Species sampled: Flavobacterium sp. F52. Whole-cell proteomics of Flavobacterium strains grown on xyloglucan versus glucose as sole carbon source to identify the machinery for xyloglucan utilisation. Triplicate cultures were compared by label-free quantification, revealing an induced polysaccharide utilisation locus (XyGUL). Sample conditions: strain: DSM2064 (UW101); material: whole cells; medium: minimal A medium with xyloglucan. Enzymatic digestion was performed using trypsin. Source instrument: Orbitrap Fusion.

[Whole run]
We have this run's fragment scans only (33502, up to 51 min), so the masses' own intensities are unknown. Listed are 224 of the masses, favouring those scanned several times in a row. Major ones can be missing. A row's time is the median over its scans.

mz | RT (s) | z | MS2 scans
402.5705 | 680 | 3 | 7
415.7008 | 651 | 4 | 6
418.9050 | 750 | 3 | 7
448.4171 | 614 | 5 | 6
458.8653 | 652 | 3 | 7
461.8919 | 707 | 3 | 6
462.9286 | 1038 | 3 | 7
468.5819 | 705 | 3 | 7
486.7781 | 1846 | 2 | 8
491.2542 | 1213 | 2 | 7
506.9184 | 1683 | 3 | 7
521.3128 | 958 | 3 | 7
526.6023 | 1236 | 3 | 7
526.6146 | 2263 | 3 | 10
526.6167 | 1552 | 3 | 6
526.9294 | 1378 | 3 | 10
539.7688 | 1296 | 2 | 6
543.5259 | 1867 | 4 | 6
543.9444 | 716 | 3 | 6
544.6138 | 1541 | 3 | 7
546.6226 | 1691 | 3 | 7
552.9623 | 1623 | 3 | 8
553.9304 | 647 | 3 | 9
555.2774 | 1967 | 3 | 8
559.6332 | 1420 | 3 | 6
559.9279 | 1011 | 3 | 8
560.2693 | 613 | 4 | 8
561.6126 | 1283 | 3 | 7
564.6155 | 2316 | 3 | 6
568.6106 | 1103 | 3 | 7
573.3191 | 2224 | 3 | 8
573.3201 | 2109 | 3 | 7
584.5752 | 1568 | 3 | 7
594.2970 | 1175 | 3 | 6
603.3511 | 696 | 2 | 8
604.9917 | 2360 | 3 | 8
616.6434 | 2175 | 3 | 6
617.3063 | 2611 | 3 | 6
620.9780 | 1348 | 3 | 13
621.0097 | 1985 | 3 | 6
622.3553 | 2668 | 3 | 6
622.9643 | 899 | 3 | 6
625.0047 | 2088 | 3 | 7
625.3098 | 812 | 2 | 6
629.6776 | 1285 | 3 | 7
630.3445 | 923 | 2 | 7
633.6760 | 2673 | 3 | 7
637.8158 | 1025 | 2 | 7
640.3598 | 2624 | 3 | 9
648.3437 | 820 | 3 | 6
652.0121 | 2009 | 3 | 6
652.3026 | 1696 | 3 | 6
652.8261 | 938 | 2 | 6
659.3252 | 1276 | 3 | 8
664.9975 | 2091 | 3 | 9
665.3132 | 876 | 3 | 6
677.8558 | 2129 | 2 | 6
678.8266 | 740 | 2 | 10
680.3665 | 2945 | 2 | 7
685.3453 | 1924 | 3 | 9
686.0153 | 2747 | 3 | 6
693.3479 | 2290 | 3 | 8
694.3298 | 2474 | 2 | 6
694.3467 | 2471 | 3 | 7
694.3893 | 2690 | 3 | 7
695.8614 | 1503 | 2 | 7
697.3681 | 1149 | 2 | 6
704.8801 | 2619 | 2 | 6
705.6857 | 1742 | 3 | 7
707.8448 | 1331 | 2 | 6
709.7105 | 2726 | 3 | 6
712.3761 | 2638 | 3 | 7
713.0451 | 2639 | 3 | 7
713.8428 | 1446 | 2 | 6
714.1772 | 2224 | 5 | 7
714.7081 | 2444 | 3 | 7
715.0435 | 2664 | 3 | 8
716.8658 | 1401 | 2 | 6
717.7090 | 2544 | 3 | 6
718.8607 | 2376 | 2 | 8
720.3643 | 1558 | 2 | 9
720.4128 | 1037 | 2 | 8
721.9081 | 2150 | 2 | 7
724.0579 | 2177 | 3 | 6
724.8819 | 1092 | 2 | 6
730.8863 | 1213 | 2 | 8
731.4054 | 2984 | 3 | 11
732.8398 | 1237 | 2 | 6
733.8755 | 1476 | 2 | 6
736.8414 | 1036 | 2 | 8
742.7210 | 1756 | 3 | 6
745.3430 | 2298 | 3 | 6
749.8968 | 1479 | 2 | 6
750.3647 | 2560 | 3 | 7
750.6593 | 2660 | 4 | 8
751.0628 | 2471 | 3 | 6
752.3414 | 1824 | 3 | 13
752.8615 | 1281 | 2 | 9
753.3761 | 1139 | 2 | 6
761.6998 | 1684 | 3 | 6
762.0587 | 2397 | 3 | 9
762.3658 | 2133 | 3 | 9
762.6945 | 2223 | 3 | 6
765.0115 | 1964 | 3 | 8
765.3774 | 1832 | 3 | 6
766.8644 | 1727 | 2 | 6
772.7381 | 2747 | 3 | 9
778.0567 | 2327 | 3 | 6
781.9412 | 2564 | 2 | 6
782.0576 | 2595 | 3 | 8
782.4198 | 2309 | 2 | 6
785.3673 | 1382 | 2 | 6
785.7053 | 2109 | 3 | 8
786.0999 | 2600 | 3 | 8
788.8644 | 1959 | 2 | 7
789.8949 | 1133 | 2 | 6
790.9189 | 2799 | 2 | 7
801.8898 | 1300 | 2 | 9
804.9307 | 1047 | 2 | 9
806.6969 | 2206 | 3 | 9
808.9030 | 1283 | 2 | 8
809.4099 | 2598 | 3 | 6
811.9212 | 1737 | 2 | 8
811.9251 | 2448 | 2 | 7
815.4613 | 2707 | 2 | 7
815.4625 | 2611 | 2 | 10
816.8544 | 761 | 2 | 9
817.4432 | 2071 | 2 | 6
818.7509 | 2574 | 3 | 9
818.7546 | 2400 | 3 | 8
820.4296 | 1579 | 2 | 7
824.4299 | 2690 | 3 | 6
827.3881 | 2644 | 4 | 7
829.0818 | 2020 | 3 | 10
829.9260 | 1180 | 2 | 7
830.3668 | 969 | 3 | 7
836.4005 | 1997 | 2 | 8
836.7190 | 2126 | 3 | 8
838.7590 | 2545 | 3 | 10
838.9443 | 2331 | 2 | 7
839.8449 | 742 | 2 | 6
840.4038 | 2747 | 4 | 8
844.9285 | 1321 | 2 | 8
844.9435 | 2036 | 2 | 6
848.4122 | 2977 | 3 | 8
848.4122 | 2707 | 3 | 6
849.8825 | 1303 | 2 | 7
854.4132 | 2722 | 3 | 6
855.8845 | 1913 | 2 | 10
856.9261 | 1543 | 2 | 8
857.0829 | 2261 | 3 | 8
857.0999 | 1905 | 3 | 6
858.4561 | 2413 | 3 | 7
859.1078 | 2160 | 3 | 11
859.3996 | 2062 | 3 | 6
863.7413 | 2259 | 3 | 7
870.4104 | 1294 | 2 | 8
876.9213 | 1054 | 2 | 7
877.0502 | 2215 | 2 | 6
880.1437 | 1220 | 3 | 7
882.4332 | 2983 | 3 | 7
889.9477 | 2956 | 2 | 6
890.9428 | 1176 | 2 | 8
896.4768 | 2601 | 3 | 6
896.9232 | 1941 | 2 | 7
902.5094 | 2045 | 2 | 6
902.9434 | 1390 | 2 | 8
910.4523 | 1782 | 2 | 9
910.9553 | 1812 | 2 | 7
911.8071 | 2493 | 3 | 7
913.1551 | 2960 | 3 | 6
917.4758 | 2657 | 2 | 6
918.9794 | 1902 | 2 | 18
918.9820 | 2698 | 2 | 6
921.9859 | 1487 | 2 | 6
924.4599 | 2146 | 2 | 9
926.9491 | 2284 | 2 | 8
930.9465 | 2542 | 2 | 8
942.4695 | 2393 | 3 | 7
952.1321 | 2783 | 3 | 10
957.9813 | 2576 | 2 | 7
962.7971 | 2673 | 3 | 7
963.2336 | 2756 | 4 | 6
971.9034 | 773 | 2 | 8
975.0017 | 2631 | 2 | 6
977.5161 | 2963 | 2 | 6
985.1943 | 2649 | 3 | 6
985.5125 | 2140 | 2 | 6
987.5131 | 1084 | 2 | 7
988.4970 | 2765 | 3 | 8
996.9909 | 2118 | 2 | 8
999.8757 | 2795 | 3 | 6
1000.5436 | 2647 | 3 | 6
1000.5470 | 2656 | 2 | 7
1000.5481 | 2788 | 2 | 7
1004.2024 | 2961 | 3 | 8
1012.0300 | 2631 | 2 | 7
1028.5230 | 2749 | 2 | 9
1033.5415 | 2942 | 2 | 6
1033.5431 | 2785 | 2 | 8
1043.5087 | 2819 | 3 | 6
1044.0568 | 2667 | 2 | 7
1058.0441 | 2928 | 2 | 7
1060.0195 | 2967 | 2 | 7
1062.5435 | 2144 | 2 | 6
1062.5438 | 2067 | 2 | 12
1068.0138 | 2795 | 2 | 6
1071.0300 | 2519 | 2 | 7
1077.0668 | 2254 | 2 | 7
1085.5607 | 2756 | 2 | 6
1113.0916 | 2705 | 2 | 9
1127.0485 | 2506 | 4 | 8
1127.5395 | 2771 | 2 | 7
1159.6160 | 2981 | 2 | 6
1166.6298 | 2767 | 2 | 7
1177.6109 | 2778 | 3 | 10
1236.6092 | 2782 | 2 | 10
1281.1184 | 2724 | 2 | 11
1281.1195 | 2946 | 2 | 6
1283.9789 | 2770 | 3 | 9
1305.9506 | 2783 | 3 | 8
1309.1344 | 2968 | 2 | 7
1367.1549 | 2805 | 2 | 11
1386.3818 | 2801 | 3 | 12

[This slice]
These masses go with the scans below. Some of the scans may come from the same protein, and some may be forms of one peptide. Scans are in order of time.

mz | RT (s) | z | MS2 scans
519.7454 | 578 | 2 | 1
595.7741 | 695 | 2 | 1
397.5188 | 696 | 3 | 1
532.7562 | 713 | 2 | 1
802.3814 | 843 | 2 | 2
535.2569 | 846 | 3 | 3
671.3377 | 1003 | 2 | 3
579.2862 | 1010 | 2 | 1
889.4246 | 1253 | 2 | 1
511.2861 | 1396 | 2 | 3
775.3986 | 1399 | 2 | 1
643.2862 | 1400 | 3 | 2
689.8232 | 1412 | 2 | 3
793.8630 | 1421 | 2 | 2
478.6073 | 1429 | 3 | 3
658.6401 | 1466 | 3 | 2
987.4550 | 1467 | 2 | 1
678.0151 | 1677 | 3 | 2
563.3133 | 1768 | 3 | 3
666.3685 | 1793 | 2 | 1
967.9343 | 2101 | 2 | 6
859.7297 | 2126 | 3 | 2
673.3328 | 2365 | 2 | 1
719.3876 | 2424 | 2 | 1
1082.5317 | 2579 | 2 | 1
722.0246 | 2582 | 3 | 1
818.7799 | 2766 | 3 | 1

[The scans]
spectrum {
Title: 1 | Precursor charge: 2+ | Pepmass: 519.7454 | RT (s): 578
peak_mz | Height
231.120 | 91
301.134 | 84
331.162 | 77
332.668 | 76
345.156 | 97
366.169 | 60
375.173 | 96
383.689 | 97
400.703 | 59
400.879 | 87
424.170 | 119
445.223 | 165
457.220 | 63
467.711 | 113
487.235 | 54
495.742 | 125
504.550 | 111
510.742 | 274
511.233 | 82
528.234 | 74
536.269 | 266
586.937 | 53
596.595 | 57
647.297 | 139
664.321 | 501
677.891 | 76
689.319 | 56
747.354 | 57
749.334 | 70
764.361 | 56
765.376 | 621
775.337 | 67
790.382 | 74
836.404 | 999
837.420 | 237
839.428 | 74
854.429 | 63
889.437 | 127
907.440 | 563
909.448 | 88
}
Peptide matches:
1. MAATQTGSGSK - 0.99
Protein: Taurine catabolism dioxygenase TauD (SAMN02927916_1255, A0ABY0LG95, Flavobacterium anhuiense)
Fragment matches: y9 836.40 | y8 765.38 | y10 907.44 | y7 664.32 | p-H2O²⁺ 510.74 | y6 536.27 | y10-H2O²⁺ 445.22 | y7-NH3 647.30 | y10-H2O 889.44 | b4 375.17 | p-NH3²⁺ 511.23 | int(TQT) 331.16 | y7²⁺ 332.67 | y8-H2O 747.35

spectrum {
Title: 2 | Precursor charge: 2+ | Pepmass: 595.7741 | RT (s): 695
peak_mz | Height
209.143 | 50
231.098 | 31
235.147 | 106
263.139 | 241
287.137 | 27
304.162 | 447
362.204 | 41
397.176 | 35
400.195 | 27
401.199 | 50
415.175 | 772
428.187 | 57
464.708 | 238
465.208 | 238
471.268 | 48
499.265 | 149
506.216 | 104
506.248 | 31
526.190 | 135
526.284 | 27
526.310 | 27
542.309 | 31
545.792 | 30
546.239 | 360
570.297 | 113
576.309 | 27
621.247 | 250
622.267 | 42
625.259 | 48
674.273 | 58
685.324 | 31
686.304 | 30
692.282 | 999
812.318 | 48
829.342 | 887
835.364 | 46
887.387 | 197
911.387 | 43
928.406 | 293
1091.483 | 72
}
Peptide matches:
1. VYVHADSDER - 0.99
Fragment matches: y6 692.28 | y7 829.34 | y7²⁺ 415.18 | y2 304.16 | y9²⁺ 546.24 | y8 928.41 | y5 621.25 | b2 263.14 | y8²⁺ 464.71 | y8²⁺ iso1 465.21 | b8 887.39 | b4 499.27 | b5 570.30 | a2 235.15 | y4 506.22 | y9 1091.48 | y6-H2O 674.27 | a4 471.27 | y7-NH3 812.32 | y8-NH3 911.39 | b3 362.20 | a5 542.31 | b6 685.32 | y2-NH3 287.14 | int(YVH) 400.20

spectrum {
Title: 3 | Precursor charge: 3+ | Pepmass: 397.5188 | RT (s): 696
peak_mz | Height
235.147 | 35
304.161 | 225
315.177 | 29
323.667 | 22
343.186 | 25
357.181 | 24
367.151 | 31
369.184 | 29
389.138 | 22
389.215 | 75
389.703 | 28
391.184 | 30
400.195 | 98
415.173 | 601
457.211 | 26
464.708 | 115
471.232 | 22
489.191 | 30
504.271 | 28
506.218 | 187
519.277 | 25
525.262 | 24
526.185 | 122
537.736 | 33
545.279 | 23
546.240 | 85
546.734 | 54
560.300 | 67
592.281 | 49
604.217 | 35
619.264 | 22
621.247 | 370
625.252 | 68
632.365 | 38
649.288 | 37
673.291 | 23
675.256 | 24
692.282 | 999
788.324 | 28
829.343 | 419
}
The same neutral mass as scan 2, in a different charge state and at about the same time. The peaks in common include scan 2's y2, y4, y5, y6, y7, y7²⁺, y8²⁺ and y9²⁺.
Peptide matches:
1. VYVHADSDER - 0.99
Fragment matches: y6 692.28 | y7²⁺ 415.17 | y7 829.34 | y5 621.25 | y2 304.16 | y4 506.22 | y8²⁺ 464.71 | int(YVH) 400.20 | y9²⁺ 546.24 | y5-NH3 604.22 | y4-NH3 489.19 | y6-NH3 675.26 | int(YVHA) 471.23

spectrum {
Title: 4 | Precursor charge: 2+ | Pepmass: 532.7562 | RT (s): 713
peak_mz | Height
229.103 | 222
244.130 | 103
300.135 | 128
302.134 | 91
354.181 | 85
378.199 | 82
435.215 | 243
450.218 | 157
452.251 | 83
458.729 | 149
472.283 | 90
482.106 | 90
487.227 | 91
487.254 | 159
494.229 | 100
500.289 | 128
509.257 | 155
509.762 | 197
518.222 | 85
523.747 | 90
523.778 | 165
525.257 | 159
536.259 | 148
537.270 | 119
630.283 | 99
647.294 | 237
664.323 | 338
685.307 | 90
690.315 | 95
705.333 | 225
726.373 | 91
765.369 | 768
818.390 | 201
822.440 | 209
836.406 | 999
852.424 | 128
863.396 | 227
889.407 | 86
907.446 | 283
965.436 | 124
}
Against scan 1, the neutral mass is about 26.02 Da heavier. Recurring here: that scan's y6, y7, y8, y9 and y10.
Peptide matches:
1. [Delta:H(2)C(2)]-MAATQTGSGSK - 0.85
Protein: Taurine catabolism dioxygenase TauD (SAMN02927916_1255, A0ABY0LG95, Flavobacterium anhuiense)
Fragment matches: y9 836.41 | y8 765.37 | y7 664.32 | y10 907.45 | y5 435.22 | y7-NH3 647.29 | b2 229.10 | y9-H2O 818.39 | y6 536.26 | b3 300.14 | int(AAT) 244.13 | b6 630.28 | p-H2O²⁺ 523.75 | y4 378.20

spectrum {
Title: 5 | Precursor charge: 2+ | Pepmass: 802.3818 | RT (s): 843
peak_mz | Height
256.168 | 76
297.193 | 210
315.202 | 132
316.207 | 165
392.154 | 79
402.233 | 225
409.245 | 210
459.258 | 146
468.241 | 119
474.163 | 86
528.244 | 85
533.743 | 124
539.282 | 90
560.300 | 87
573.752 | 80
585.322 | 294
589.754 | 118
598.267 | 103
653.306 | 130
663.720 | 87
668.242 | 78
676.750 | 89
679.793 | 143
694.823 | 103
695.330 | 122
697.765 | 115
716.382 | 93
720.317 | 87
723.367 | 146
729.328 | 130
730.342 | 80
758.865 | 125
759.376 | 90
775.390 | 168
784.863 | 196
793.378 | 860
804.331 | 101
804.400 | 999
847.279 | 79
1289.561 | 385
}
Peptide matches:
1. SKVSGTYNNDEYVK - 0.99
Fragment matches: p-H2O²⁺ 793.38 | y11 1289.56 | b4 402.23 | b3-H2O 297.19 | y3 409.25 | b5 459.26 | b7 723.37 | b12²⁺ 679.79 | b3 315.20 | y5 653.31 | b13²⁺ 729.33 | y13²⁺ 758.87 | b10²⁺ 533.74 | y12²⁺ iso1 695.33 | b11-NH3²⁺ 589.75 | b11²⁺ 598.27 | y12²⁺ 694.82 | b6 560.30 | b13-H2O²⁺ 720.32 | int(YNN) 392.15

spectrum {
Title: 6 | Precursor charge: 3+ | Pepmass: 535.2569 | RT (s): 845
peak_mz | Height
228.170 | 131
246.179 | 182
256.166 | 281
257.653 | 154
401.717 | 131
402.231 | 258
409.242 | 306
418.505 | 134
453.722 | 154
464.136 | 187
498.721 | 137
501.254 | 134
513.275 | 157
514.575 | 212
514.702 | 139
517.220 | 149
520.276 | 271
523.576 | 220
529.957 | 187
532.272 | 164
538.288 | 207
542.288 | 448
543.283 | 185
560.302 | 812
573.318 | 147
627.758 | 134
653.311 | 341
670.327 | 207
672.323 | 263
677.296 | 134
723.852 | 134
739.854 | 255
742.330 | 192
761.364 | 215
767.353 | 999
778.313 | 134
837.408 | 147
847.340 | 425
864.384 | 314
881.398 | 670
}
Same neutral mass as scan 5, in a different charge state and at about the same time. Shared peaks include scan 5's b4, b6, y3 and y5.
Peptide matches:
1. SKVSGTYNNDEYVK - 0.99
Fragment matches: y6 767.35 | b6 560.30 | y7 881.40 | b6-H2O 542.29 | y5 653.31 | y3 409.24 | y4-H2O 520.28 | b4 402.23 | y4 538.29 | b6-NH3 543.28 | y2 246.18 | b8 837.41 | y2-H2O 228.17

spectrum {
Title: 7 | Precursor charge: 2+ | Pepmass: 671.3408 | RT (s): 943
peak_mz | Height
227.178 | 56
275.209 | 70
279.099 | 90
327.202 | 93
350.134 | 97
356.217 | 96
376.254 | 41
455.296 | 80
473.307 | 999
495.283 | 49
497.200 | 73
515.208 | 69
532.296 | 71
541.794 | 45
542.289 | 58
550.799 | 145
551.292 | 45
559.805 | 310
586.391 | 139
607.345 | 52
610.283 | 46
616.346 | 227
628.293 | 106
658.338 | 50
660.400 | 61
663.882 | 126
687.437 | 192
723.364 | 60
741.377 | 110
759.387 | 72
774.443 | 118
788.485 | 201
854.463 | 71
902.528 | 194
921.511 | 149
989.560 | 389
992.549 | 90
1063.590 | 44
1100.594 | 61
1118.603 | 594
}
Peptide matches:
1. YDAAFNSQAVKK - 0.90
Fragment matches: y8 921.51 | y7 774.44 | b3 350.13 | y9 992.55 | b2 279.10 | y10²⁺ 532.30 | y2 275.21 | y6 660.40 | y10 1063.59

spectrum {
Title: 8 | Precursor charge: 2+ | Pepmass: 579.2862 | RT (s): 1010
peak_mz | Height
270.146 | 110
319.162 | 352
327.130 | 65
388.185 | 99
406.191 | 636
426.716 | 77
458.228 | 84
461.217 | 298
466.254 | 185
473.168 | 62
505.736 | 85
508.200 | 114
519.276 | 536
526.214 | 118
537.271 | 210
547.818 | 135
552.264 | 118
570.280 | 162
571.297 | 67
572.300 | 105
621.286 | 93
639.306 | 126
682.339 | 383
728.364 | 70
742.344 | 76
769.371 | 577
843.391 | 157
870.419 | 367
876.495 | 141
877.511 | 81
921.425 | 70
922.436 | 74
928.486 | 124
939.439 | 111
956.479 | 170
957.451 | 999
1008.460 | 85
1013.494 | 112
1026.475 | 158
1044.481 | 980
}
Peptide matches:
1. ISSTSYISN[Deamidated]GK - 0.95
Fragment matches: y9 957.45 | y10 1044.48 | y4 406.19 | y7 769.37 | y5 519.28 | y6 682.34 | y8 870.42 | y3 319.16 | p-H2O²⁺ 570.28 | y10-H2O 1026.48 | y9-H2O 939.44 | b3-H2O 270.15 | y4-H2O 388.19 | b6-H2O 621.29 | b5-H2O 458.23

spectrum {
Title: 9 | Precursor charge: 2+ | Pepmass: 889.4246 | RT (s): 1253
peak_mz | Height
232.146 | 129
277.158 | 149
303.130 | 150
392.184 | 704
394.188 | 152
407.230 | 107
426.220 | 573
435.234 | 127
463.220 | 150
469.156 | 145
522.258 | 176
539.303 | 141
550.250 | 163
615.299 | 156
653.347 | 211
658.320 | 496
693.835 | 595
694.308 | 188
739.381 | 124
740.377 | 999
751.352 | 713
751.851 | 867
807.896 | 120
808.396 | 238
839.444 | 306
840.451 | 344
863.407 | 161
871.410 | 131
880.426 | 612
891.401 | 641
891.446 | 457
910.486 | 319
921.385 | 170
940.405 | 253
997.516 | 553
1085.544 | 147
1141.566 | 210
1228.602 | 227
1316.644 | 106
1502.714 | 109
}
Peptide matches:
1. YLDASSGSSAVSNIGHGR - 0.99
Fragment matches: y7 740.38 | y16²⁺ iso1 751.85 | y16²⁺ 751.35 | b3 392.18 | p-H2O²⁺ 880.43 | y15²⁺ 693.84 | y4 426.22 | y10 997.52 | y14²⁺ 658.32 | y9 910.49 | y8 839.44 | y13 1228.60 | y6 653.35 | y12 1141.57 | b7 694.31 | a5 522.26 | b10-H2O 921.39 | b5 550.25 | int(ASSG) 303.13 | b4 463.22 | b2 277.16 | y5 539.30 | y17²⁺ 807.90

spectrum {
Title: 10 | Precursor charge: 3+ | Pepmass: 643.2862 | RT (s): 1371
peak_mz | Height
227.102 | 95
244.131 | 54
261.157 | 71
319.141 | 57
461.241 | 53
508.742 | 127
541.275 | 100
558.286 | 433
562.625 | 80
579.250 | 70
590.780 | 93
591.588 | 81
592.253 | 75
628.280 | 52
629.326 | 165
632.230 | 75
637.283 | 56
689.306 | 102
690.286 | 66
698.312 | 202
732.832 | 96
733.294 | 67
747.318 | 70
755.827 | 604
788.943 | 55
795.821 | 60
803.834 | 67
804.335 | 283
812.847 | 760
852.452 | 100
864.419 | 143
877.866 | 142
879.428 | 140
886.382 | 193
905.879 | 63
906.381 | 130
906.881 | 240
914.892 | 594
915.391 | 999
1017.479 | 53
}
Peptide matches: none found

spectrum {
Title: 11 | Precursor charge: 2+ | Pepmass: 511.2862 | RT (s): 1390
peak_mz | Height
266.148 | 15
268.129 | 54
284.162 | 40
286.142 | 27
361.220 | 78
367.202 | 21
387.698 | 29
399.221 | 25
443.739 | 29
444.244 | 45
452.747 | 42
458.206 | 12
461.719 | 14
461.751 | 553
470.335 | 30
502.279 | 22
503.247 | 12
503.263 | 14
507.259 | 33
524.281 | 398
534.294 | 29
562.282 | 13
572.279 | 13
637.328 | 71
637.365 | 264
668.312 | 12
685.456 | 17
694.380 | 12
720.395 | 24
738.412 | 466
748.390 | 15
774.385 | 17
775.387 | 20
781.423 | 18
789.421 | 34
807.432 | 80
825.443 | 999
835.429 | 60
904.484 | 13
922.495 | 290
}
Peptide matches:
1. VPSTLYSVR - 0.99
Protein: Taurine catabolism dioxygenase TauD (SAMN02927916_1255, A0ABY0LG95, Flavobacterium anhuiense)
Fragment matches: y7 825.44 | y8²⁺ 461.75 | y6 738.41 | y4 524.28 | y8 922.50 | y5 637.37 | y7-H2O 807.43 | y3 361.22 | y8-H2O²⁺ 452.75 | b3 284.16 | y4-NH3 507.26 | int(PSTL) 399.22 | y6-H2O 720.40 | p-H2O²⁺ 502.28 | b3-H2O 266.15 | b7 748.39 | int(PSTLY) 562.28 | y8-H2O 904.48

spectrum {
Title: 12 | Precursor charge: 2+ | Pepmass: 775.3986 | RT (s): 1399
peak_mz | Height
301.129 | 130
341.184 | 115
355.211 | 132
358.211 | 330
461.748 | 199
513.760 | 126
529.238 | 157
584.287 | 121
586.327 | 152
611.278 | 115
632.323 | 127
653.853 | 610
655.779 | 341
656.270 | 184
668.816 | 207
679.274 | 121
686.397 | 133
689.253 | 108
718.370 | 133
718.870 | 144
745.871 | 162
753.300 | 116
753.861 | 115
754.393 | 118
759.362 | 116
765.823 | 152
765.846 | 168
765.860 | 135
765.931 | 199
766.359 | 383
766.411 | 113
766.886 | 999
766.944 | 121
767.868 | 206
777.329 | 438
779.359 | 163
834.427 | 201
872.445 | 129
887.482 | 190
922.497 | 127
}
Peptide matches:
1. NEERVPSTLYSVR - 0.90
Protein: Taurine catabolism dioxygenase TauD (SAMN02927916_1255, A0ABY0LG95, Flavobacterium anhuiense)
Fragment matches: p-NH3²⁺ 766.89 | y11²⁺ 653.85 | y8²⁺ 461.75 | b4 529.24 | y12²⁺ iso1 718.87 | y12²⁺ 718.37 | y8 922.50 | b9²⁺ 513.76 | b5-NH3 611.28

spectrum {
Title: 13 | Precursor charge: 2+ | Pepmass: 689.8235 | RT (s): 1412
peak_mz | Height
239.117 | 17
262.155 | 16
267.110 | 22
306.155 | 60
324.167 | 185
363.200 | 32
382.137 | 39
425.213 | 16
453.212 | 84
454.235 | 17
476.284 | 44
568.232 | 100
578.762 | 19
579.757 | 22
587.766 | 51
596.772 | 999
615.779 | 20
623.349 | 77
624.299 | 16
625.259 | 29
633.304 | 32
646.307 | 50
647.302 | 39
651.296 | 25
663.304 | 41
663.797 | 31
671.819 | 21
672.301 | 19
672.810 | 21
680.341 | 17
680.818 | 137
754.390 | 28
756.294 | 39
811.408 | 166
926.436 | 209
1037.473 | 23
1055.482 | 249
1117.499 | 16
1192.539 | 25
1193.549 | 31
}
Peptide matches:
1. SVHEDGMFLTSR - 0.99
Protein: Large ribosomal subunit protein uL16 (rplP, A0A1G5J900, Flavobacterium anhuiense)
Fragment matches: y10²⁺ 596.77 | y9 1055.48 | y8 926.44 | b3 324.17 | y7 811.41 | p-H2O²⁺ 680.82 | b5 568.23 | b4 453.21 | y5 623.35 | b3-H2O 306.16 | y10-H2O²⁺ 587.77 | y11²⁺ 646.31 | y4 476.28 | b7 756.29 | int(HED) 382.14 | y3 363.20 | y10 iso1 1193.55 | b6 625.26 | y6 754.39 | y10 1192.54 | y9-H2O 1037.47 | int(HE) 267.11 | a4 425.21 | y2 262.16 | b10 1117.50

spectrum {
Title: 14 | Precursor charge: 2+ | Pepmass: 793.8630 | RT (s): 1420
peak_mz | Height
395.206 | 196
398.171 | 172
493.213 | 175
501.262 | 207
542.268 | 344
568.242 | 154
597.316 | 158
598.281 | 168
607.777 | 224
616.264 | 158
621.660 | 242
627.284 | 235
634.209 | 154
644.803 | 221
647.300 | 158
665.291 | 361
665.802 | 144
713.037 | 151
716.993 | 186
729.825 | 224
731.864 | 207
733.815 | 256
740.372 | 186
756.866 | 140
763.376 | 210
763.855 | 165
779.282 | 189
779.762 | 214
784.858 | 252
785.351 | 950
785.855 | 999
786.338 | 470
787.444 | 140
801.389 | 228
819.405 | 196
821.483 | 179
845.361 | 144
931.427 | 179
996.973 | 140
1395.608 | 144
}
Peptide matches:
1. KEDKNWEDFYGR - 0.99
Fragment matches: p-NH3²⁺ iso1 785.86 | p-NH3²⁺ 785.35 | y6 786.34 | y10²⁺ 665.29 | y4 542.27 | p-H2O²⁺ 784.86 | b6 801.39 | y9²⁺ 607.78 | y11²⁺ 729.83 | b4 501.26 | y3 395.21 | b5-NH3 598.28 | b11-NH3 1395.61

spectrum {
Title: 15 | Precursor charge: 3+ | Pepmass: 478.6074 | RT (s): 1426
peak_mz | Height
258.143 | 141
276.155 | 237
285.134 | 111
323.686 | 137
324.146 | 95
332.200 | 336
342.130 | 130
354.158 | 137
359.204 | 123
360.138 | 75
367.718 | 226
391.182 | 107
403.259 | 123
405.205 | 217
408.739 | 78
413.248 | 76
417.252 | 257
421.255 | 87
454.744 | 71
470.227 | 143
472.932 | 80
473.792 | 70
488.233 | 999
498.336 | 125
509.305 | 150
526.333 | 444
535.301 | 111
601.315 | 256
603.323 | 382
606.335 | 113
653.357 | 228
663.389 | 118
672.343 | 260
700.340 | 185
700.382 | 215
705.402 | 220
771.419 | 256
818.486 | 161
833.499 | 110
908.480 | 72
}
Peptide matches:
1. KGGGILHAVIPDEK - 0.99
Protein: Taurine catabolism dioxygenase TauD (SAMN02927916_1255, A0ABY0LG95, Flavobacterium anhuiense)
Fragment matches: y4 488.23 | b6 526.33 | b7²⁺ 332.20 | b9²⁺ 417.25 | y5 601.32 | y7 771.42 | y2 276.16 | y13²⁺ 653.36 | b8²⁺ 367.72 | y6 700.38 | b6-NH3 509.31 | y4-H2O 470.23 | y2-H2O 258.14 | b7-NH3²⁺ 323.69 | int(PDE) 342.13 | a6 498.34 | b8-NH3²⁺ 359.20 | b7 663.39 | b9 833.50 | y3 391.18 | int(GILH) 421.26 | p-NH3³⁺ 472.93 | b9-NH3²⁺ 408.74 | b5 413.25 | y8 908.48 | y8²⁺ 454.74 | b10²⁺ 473.79

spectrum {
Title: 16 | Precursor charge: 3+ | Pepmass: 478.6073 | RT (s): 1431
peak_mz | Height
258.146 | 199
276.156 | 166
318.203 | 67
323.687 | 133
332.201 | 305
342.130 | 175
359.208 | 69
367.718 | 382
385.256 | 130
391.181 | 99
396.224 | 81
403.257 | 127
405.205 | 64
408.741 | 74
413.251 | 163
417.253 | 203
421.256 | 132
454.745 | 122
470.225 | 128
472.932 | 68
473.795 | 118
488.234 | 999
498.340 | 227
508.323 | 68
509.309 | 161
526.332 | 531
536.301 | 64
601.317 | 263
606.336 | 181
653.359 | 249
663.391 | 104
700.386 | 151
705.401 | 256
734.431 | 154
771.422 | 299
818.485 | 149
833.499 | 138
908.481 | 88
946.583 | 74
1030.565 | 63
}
Same precursor as scan 15 and at about the same time. Recurring here: that scan's y3, y4, y5, y6, y7, y8, y8²⁺ and y13²⁺.
Peptide matches:
1. KGGGILHAVIPDEK - 0.99
Protein: Taurine catabolism dioxygenase TauD (SAMN02927916_1255, A0ABY0LG95, Flavobacterium anhuiense)
Fragment matches: y4 488.23 | b6 526.33 | b8²⁺ 367.72 | b7²⁺ 332.20 | y7 771.42 | y5 601.32 | y13²⁺ 653.36 | a6 498.34 | b9²⁺ 417.25 | y2-H2O 258.15 | int(PDE) 342.13 | y2 276.16 | b5 413.25 | b6-NH3 509.31 | b8 734.43 | y6 700.39 | b9 833.50 | b7-NH3²⁺ 323.69 | int(GILH) 421.26 | a5 385.26 | y4-H2O 470.23 | y8²⁺ 454.75 | b10²⁺ 473.80 | b7 663.39 | y3 391.18 | y8 908.48 | b5-NH3 396.22 | b10 946.58 | b9-NH3²⁺ 408.74 | b8-NH3²⁺ 359.21 | p-NH3³⁺ 472.93 | b6-H2O 508.32

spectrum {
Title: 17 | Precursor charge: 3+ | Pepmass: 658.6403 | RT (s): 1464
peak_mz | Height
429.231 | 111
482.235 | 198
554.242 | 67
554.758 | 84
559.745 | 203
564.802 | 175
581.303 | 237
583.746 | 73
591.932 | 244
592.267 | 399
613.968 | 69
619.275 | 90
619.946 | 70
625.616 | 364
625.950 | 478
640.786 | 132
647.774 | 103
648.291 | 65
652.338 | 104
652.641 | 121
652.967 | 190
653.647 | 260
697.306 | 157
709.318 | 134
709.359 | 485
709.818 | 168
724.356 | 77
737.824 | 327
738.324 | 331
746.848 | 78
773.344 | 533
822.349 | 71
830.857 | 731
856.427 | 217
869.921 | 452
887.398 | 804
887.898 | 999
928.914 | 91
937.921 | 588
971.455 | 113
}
Peptide matches:
1. VTLDAGHGDHDFGAVYSGR - 0.99
Protein: N-acetylmuramoyl-L-alanine amidase (SAMN02927916_2587, A0ABY0LSR1, Flavobacterium anhuiense)
Fragment matches: y17²⁺ iso1 887.90 | y17²⁺ 887.40 | y16²⁺ 830.86 | y18²⁺ 937.92 | y15²⁺ 773.34 | y7 709.36 | y18³⁺ iso1 625.95 | y17³⁺ iso1 592.27 | y18³⁺ 625.62 | y14²⁺ iso1 738.32 | y14²⁺ 737.82 | y17³⁺ 591.93 | y5 581.30 | y8 856.43 | b11²⁺ 559.75 | y4 482.24 | p-NH3³⁺ 652.97 | y13²⁺ iso1 709.82 | b14²⁺ 697.31 | y13²⁺ 709.32 | y12²⁺ 640.79 | p-H2O³⁺ 652.64 | y9 971.46 | b4 429.23 | y6 652.34 | y18-H2O²⁺ 928.91 | y10²⁺ 554.76 | b15²⁺ 746.85 | y16-NH3²⁺ 822.35 | y16³⁺ 554.24

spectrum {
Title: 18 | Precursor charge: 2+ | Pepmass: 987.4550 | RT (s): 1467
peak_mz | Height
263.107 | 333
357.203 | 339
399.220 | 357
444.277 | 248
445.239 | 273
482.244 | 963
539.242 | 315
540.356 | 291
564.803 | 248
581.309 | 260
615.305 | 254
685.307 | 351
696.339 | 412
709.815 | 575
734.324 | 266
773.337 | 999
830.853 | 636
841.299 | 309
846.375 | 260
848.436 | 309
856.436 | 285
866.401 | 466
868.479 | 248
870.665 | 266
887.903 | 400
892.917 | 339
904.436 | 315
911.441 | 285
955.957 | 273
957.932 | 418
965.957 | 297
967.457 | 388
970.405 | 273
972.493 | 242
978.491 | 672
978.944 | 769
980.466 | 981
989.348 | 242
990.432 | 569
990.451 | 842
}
Same neutral mass as scan 17, in a different charge state and at about the same time. The peaks in common include scan 17's y4, y5, y8, y15²⁺ and y16²⁺.
Peptide matches:
1. VTLDAGHGDHDFGAVYSGR - 0.90
Protein: N-acetylmuramoyl-L-alanine amidase (SAMN02927916_2587, A0ABY0LSR1, Flavobacterium anhuiense)
Fragment matches: y15²⁺ 773.34 | y4 482.24 | p-NH3²⁺ 978.94 | y16²⁺ 830.85 | b9 866.40 | y8 856.44 | y5 581.31

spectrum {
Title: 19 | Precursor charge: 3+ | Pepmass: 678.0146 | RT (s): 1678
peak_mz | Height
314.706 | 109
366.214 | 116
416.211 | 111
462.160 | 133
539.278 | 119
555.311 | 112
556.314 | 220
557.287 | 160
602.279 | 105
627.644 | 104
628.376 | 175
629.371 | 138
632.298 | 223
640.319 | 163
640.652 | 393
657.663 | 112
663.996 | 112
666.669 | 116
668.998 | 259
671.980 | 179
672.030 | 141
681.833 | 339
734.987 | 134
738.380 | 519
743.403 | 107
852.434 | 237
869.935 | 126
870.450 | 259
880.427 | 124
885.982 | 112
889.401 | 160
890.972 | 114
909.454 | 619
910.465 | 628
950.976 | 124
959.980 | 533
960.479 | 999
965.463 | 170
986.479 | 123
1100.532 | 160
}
Peptide matches: no reliable match

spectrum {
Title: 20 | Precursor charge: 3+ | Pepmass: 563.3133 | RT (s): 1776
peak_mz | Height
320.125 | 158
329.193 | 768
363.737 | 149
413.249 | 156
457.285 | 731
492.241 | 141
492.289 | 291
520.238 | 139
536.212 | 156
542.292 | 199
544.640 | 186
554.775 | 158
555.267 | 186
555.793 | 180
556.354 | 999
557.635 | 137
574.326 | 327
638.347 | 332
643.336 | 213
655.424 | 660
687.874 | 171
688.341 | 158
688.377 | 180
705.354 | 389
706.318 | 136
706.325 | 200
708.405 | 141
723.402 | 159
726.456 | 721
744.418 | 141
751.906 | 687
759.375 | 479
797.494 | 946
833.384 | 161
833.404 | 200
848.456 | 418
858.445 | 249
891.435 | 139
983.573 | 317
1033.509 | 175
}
Peptide matches:
1. GKGAVEYWAAVVKPGR - 0.99
Protein: Large ribosomal subunit protein uL16 (rplP, A0A1G5J900, Flavobacterium anhuiense)
Fragment matches: y5 556.35 | y8 797.49 | y3 329.19 | y4 457.29 | y7 726.46 | y14²⁺ 751.91 | y6 655.42 | b7 705.35 | y11²⁺ 638.35 | y9 983.57 | y9²⁺ 492.29 | b6 542.29 | y12²⁺ iso1 688.38 | b10 1033.51 | y12²⁺ 687.87 | y13²⁺ 723.40 | b5 413.25 | y7²⁺ 363.74 | b8 891.44 | p-NH3³⁺ 557.64

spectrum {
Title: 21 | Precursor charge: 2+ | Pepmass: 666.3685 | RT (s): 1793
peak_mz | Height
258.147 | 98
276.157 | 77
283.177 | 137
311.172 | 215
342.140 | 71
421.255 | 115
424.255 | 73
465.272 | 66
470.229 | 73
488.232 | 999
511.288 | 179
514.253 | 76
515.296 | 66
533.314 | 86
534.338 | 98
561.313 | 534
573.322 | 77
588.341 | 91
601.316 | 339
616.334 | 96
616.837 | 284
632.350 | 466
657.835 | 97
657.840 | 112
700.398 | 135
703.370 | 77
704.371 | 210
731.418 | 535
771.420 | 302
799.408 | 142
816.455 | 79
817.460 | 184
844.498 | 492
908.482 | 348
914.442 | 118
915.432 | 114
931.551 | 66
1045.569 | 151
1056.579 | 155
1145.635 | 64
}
Relative to scan 16, this peptide measures about 102.08 Da lighter. The peaks in common include that scan's y2, y4, y5, y6, y7 and y8. Moved by the same mass: scan 16's b5 to 311.17 (b4 here), b6 to 424.26 (b5 here), b7 to 561.31 (b6 here), b8 to 632.35 (b7 here), b9 to 731.42 (b8 here).
Peptide matches:
1. [Delta:H(2)C(2)]-GGGILHAVIPDEK - 0.85
Protein: Taurine catabolism dioxygenase TauD (SAMN02927916_1255, A0ABY0LG95, Flavobacterium anhuiense)
Fragment matches: y4 488.23 | b8 731.42 | b6 561.31 | b9 844.50 | b7 632.35 | y8 908.48 | y5 601.32 | y7 771.42 | b4 311.17 | y9²⁺ 511.29 | b11 1056.58 | a4 283.18 | y6 700.40 | int(GILH) 421.26 | y2-H2O 258.15 | y12-NH3²⁺ 616.33 | a6 533.31 | y2 276.16 | b5 424.26 | y4-H2O 470.23

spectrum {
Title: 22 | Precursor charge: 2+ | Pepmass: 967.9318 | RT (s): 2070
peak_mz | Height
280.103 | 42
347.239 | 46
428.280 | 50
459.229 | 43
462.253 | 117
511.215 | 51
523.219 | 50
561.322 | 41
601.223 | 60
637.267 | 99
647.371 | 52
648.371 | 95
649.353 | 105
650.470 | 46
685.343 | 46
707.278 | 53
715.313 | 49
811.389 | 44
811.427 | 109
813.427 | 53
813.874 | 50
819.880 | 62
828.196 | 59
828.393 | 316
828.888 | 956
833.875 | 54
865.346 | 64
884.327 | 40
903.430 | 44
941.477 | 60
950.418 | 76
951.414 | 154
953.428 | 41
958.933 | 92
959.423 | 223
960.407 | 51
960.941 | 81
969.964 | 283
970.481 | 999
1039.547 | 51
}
Peptide matches: not identified

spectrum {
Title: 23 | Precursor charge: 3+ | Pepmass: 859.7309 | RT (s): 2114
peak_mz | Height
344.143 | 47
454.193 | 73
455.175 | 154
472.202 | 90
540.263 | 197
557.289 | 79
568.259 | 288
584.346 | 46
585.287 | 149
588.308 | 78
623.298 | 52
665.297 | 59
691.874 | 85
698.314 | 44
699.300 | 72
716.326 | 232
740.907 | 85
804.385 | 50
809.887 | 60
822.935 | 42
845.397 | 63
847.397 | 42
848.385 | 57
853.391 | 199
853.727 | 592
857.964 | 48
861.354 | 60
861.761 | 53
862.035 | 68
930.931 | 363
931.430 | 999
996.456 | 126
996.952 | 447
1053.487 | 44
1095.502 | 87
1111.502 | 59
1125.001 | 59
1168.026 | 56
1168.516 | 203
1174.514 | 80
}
Peptide matches: no confident match

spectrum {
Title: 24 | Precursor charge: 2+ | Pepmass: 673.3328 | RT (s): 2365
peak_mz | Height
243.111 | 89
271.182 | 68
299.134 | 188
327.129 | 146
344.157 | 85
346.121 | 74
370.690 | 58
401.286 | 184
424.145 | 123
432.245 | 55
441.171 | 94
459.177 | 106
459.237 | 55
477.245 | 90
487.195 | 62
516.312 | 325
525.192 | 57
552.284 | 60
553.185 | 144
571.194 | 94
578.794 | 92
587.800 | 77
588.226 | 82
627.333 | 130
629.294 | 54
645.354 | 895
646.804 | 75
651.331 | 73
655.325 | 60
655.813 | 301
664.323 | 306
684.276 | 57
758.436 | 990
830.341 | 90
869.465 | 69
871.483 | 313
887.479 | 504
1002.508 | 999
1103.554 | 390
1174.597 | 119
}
Peptide matches:
1. GNATDELEDILR - 0.99
Fragment matches: y8 1002.51 | y6 758.44 | y5 645.35 | y7 887.48 | y9 1103.55 | y4 516.31 | p-H2O²⁺ 664.32 | y3 401.29 | b4-NH3 327.13 | y10 1174.60 | b5 459.18 | b6-NH3 571.19 | b5-H2O 441.17 | y10-H2O²⁺ 578.79 | b8 830.34 | b3 243.11 | b4 344.16 | b6 588.23 | y10²⁺ 587.80 | int(TDE) 346.12 | y7-H2O 869.47 | y9²⁺ 552.28 | b7-NH3 684.28

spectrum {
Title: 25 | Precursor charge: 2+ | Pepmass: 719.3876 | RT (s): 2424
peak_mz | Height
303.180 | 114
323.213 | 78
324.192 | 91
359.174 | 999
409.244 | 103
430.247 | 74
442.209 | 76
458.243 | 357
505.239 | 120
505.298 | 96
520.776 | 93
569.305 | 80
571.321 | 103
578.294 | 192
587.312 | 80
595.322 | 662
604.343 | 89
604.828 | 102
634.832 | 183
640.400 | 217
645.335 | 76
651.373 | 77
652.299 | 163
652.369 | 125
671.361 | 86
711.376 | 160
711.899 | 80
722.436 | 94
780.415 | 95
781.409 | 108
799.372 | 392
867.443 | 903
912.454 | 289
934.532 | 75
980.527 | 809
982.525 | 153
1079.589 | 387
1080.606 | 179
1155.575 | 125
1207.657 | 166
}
Peptide matches:
1. MVQVLSELEYVK - 0.99
Fragment matches: b3 359.17 | y7 867.44 | y8 980.53 | y10-H2O²⁺ 595.32 | y9 1079.59 | b4 458.24 | y10 1207.66 | y3 409.24 | b5 571.32 | y6 780.42 | y5 651.37 | a4 430.25
Apparently also in the isolation window: GIIDKLFFSDQR/2 at m/z 719.89, with y2 303.18 | y4 505.24 | b6 640.40 | y6 799.37 | y7 912.45 | b8 934.53 | y9 1155.58

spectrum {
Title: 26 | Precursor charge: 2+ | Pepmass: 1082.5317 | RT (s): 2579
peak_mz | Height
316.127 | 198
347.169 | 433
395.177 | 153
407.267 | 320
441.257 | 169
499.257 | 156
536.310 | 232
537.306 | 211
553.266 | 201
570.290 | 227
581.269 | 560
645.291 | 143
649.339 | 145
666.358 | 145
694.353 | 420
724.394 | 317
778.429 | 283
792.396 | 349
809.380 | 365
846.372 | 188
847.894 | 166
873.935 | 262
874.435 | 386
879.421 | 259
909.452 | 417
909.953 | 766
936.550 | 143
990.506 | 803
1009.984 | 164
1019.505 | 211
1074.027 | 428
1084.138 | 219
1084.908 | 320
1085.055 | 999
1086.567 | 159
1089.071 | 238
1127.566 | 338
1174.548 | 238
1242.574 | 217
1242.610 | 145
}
Peptide matches:
1. GAFAAYLDIDHPDIEEFLK - 0.99
Fragment matches: y8 990.51 | y15²⁺ iso1 909.95 | b6 581.27 | b4 347.17 | p-NH3²⁺ 1074.03 | b7 694.35 | y15²⁺ 909.45 | y14²⁺ iso1 874.44 | b8 809.38 | y13²⁺ 792.40 | y9 1127.57 | y3 407.27 | y6 778.43 | y14²⁺ 873.94 | b16²⁺ 879.42 | b11 1174.55 | y4 536.31 | y17-NH3²⁺ 1009.98 | a7 666.36 | y10 1242.61

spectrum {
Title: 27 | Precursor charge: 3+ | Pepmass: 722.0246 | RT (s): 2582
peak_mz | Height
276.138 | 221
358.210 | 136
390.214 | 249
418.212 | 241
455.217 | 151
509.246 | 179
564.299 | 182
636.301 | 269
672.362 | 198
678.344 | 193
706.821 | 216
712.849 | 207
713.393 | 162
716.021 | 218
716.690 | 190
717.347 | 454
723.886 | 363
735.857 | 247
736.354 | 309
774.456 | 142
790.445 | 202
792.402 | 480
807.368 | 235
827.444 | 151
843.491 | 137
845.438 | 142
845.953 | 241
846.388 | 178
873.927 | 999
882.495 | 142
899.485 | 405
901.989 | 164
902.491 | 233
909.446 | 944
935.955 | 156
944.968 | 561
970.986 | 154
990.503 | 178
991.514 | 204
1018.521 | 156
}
Same neutral mass as scan 26, at another charge and at about the same time. The peaks in common include that scan's y8, y13²⁺, y14²⁺ and y15²⁺.
Peptide matches:
1. GAFAAYLDIDHPDIEEFLK - 0.99
Fragment matches: y14²⁺ 873.93 | y15²⁺ 909.45 | y16²⁺ 944.97 | y13²⁺ 792.40 | y12²⁺ iso1 736.35 | b12²⁺ 636.30 | a5 390.21 | y12²⁺ 735.86 | b5 418.21 | b3 276.14 | p-H2O³⁺ 716.02 | y8 iso1 991.51 | y11²⁺ 678.34 | y9²⁺ 564.30 | y8 990.50 | y16-H2O²⁺ 935.96 | y17²⁺ 1018.52

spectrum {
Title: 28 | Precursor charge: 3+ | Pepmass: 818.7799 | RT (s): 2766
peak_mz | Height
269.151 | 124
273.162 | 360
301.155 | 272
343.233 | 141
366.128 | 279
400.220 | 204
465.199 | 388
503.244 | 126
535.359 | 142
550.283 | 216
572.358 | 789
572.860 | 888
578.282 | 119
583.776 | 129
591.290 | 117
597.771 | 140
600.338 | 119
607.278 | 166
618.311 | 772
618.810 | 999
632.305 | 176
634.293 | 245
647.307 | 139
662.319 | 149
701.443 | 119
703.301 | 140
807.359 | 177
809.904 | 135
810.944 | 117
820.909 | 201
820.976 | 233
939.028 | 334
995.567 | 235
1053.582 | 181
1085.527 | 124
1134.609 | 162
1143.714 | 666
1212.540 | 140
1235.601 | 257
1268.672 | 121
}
Peptide matches:
1. VSYDIGNAYQTVPGILLDFLKK - 0.90
Fragment matches: y10²⁺ iso1 572.86 | y10²⁺ 572.36 | y10 1143.71 | b4 465.20 | y17²⁺ 939.03 | int(SYD) 366.13 | y18²⁺ 995.57 | a5 550.28 | y20²⁺ 1134.61 | y4 535.36 | b11 1212.54 | b5 578.28

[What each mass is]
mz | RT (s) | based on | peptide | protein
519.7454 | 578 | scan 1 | MAATQTGSGSK | Taurine catabolism dioxygenase TauD (A0ABY0LG95)
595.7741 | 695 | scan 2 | VYVHADSDER | -
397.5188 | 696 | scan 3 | VYVHADSDER | -
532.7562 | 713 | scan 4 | [Delta:H(2)C(2)]-MAATQTGSGSK | Taurine catabolism dioxygenase TauD (A0ABY0LG95)
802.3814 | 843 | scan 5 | SKVSGTYNNDEYVK | -
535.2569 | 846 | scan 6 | SKVSGTYNNDEYVK | -
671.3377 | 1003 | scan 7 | YDAAFNSQAVKK | -
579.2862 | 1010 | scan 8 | ISSTSYISN[Deamidated]GK | -
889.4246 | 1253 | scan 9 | YLDASSGSSAVSNIGHGR | -
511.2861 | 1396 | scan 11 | VPSTLYSVR | Taurine catabolism dioxygenase TauD (A0ABY0LG95)
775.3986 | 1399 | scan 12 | NEERVPSTLYSVR | Taurine catabolism dioxygenase TauD (A0ABY0LG95)
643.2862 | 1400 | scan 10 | unassigned | -
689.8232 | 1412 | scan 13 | SVHEDGMFLTSR | rplP
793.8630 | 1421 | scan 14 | KEDKNWEDFYGR | -
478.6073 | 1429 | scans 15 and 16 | KGGGILHAVIPDEK | Taurine catabolism dioxygenase TauD (A0ABY0LG95)
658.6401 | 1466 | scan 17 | VTLDAGHGDHDFGAVYSGR | N-acetylmuramoyl-L-alanine amidase (A0ABY0LSR1)
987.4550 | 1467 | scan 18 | VTLDAGHGDHDFGAVYSGR | N-acetylmuramoyl-L-alanine amidase (A0ABY0LSR1)
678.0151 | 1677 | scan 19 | unassigned | -
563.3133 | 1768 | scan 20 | GKGAVEYWAAVVKPGR | rplP
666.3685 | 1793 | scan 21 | [Delta:H(2)C(2)]-GGGILHAVIPDEK | Taurine catabolism dioxygenase TauD (A0ABY0LG95)
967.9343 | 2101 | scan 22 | unassigned | -
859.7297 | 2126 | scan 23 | unassigned | -
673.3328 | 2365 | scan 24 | GNATDELEDILR | -
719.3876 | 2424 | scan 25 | MVQVLSELEYVK | -
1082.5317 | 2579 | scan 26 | GAFAAYLDIDHPDIEEFLK | -
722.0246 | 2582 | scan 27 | GAFAAYLDIDHPDIEEFLK | -
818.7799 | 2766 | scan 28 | VSYDIGNAYQTVPGILLDFLKK | -

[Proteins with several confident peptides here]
- Scans 1, 4, 11, 12, 15, 16 and 21: 5 peptides of Taurine catabolism dioxygenase TauD (SAMN02927916_1255, A0ABY0LG95, Flavobacterium anhuiense). These scans cover residues 146-170 and 196-208 of its 370 residues.
- Scans 13 and 20: 2 peptides of Large ribosomal subunit protein uL16 (rplP, A0A1G5J900, Flavobacterium anhuiense). These scans cover residues 36-47 and 88-103 of its 141 residues.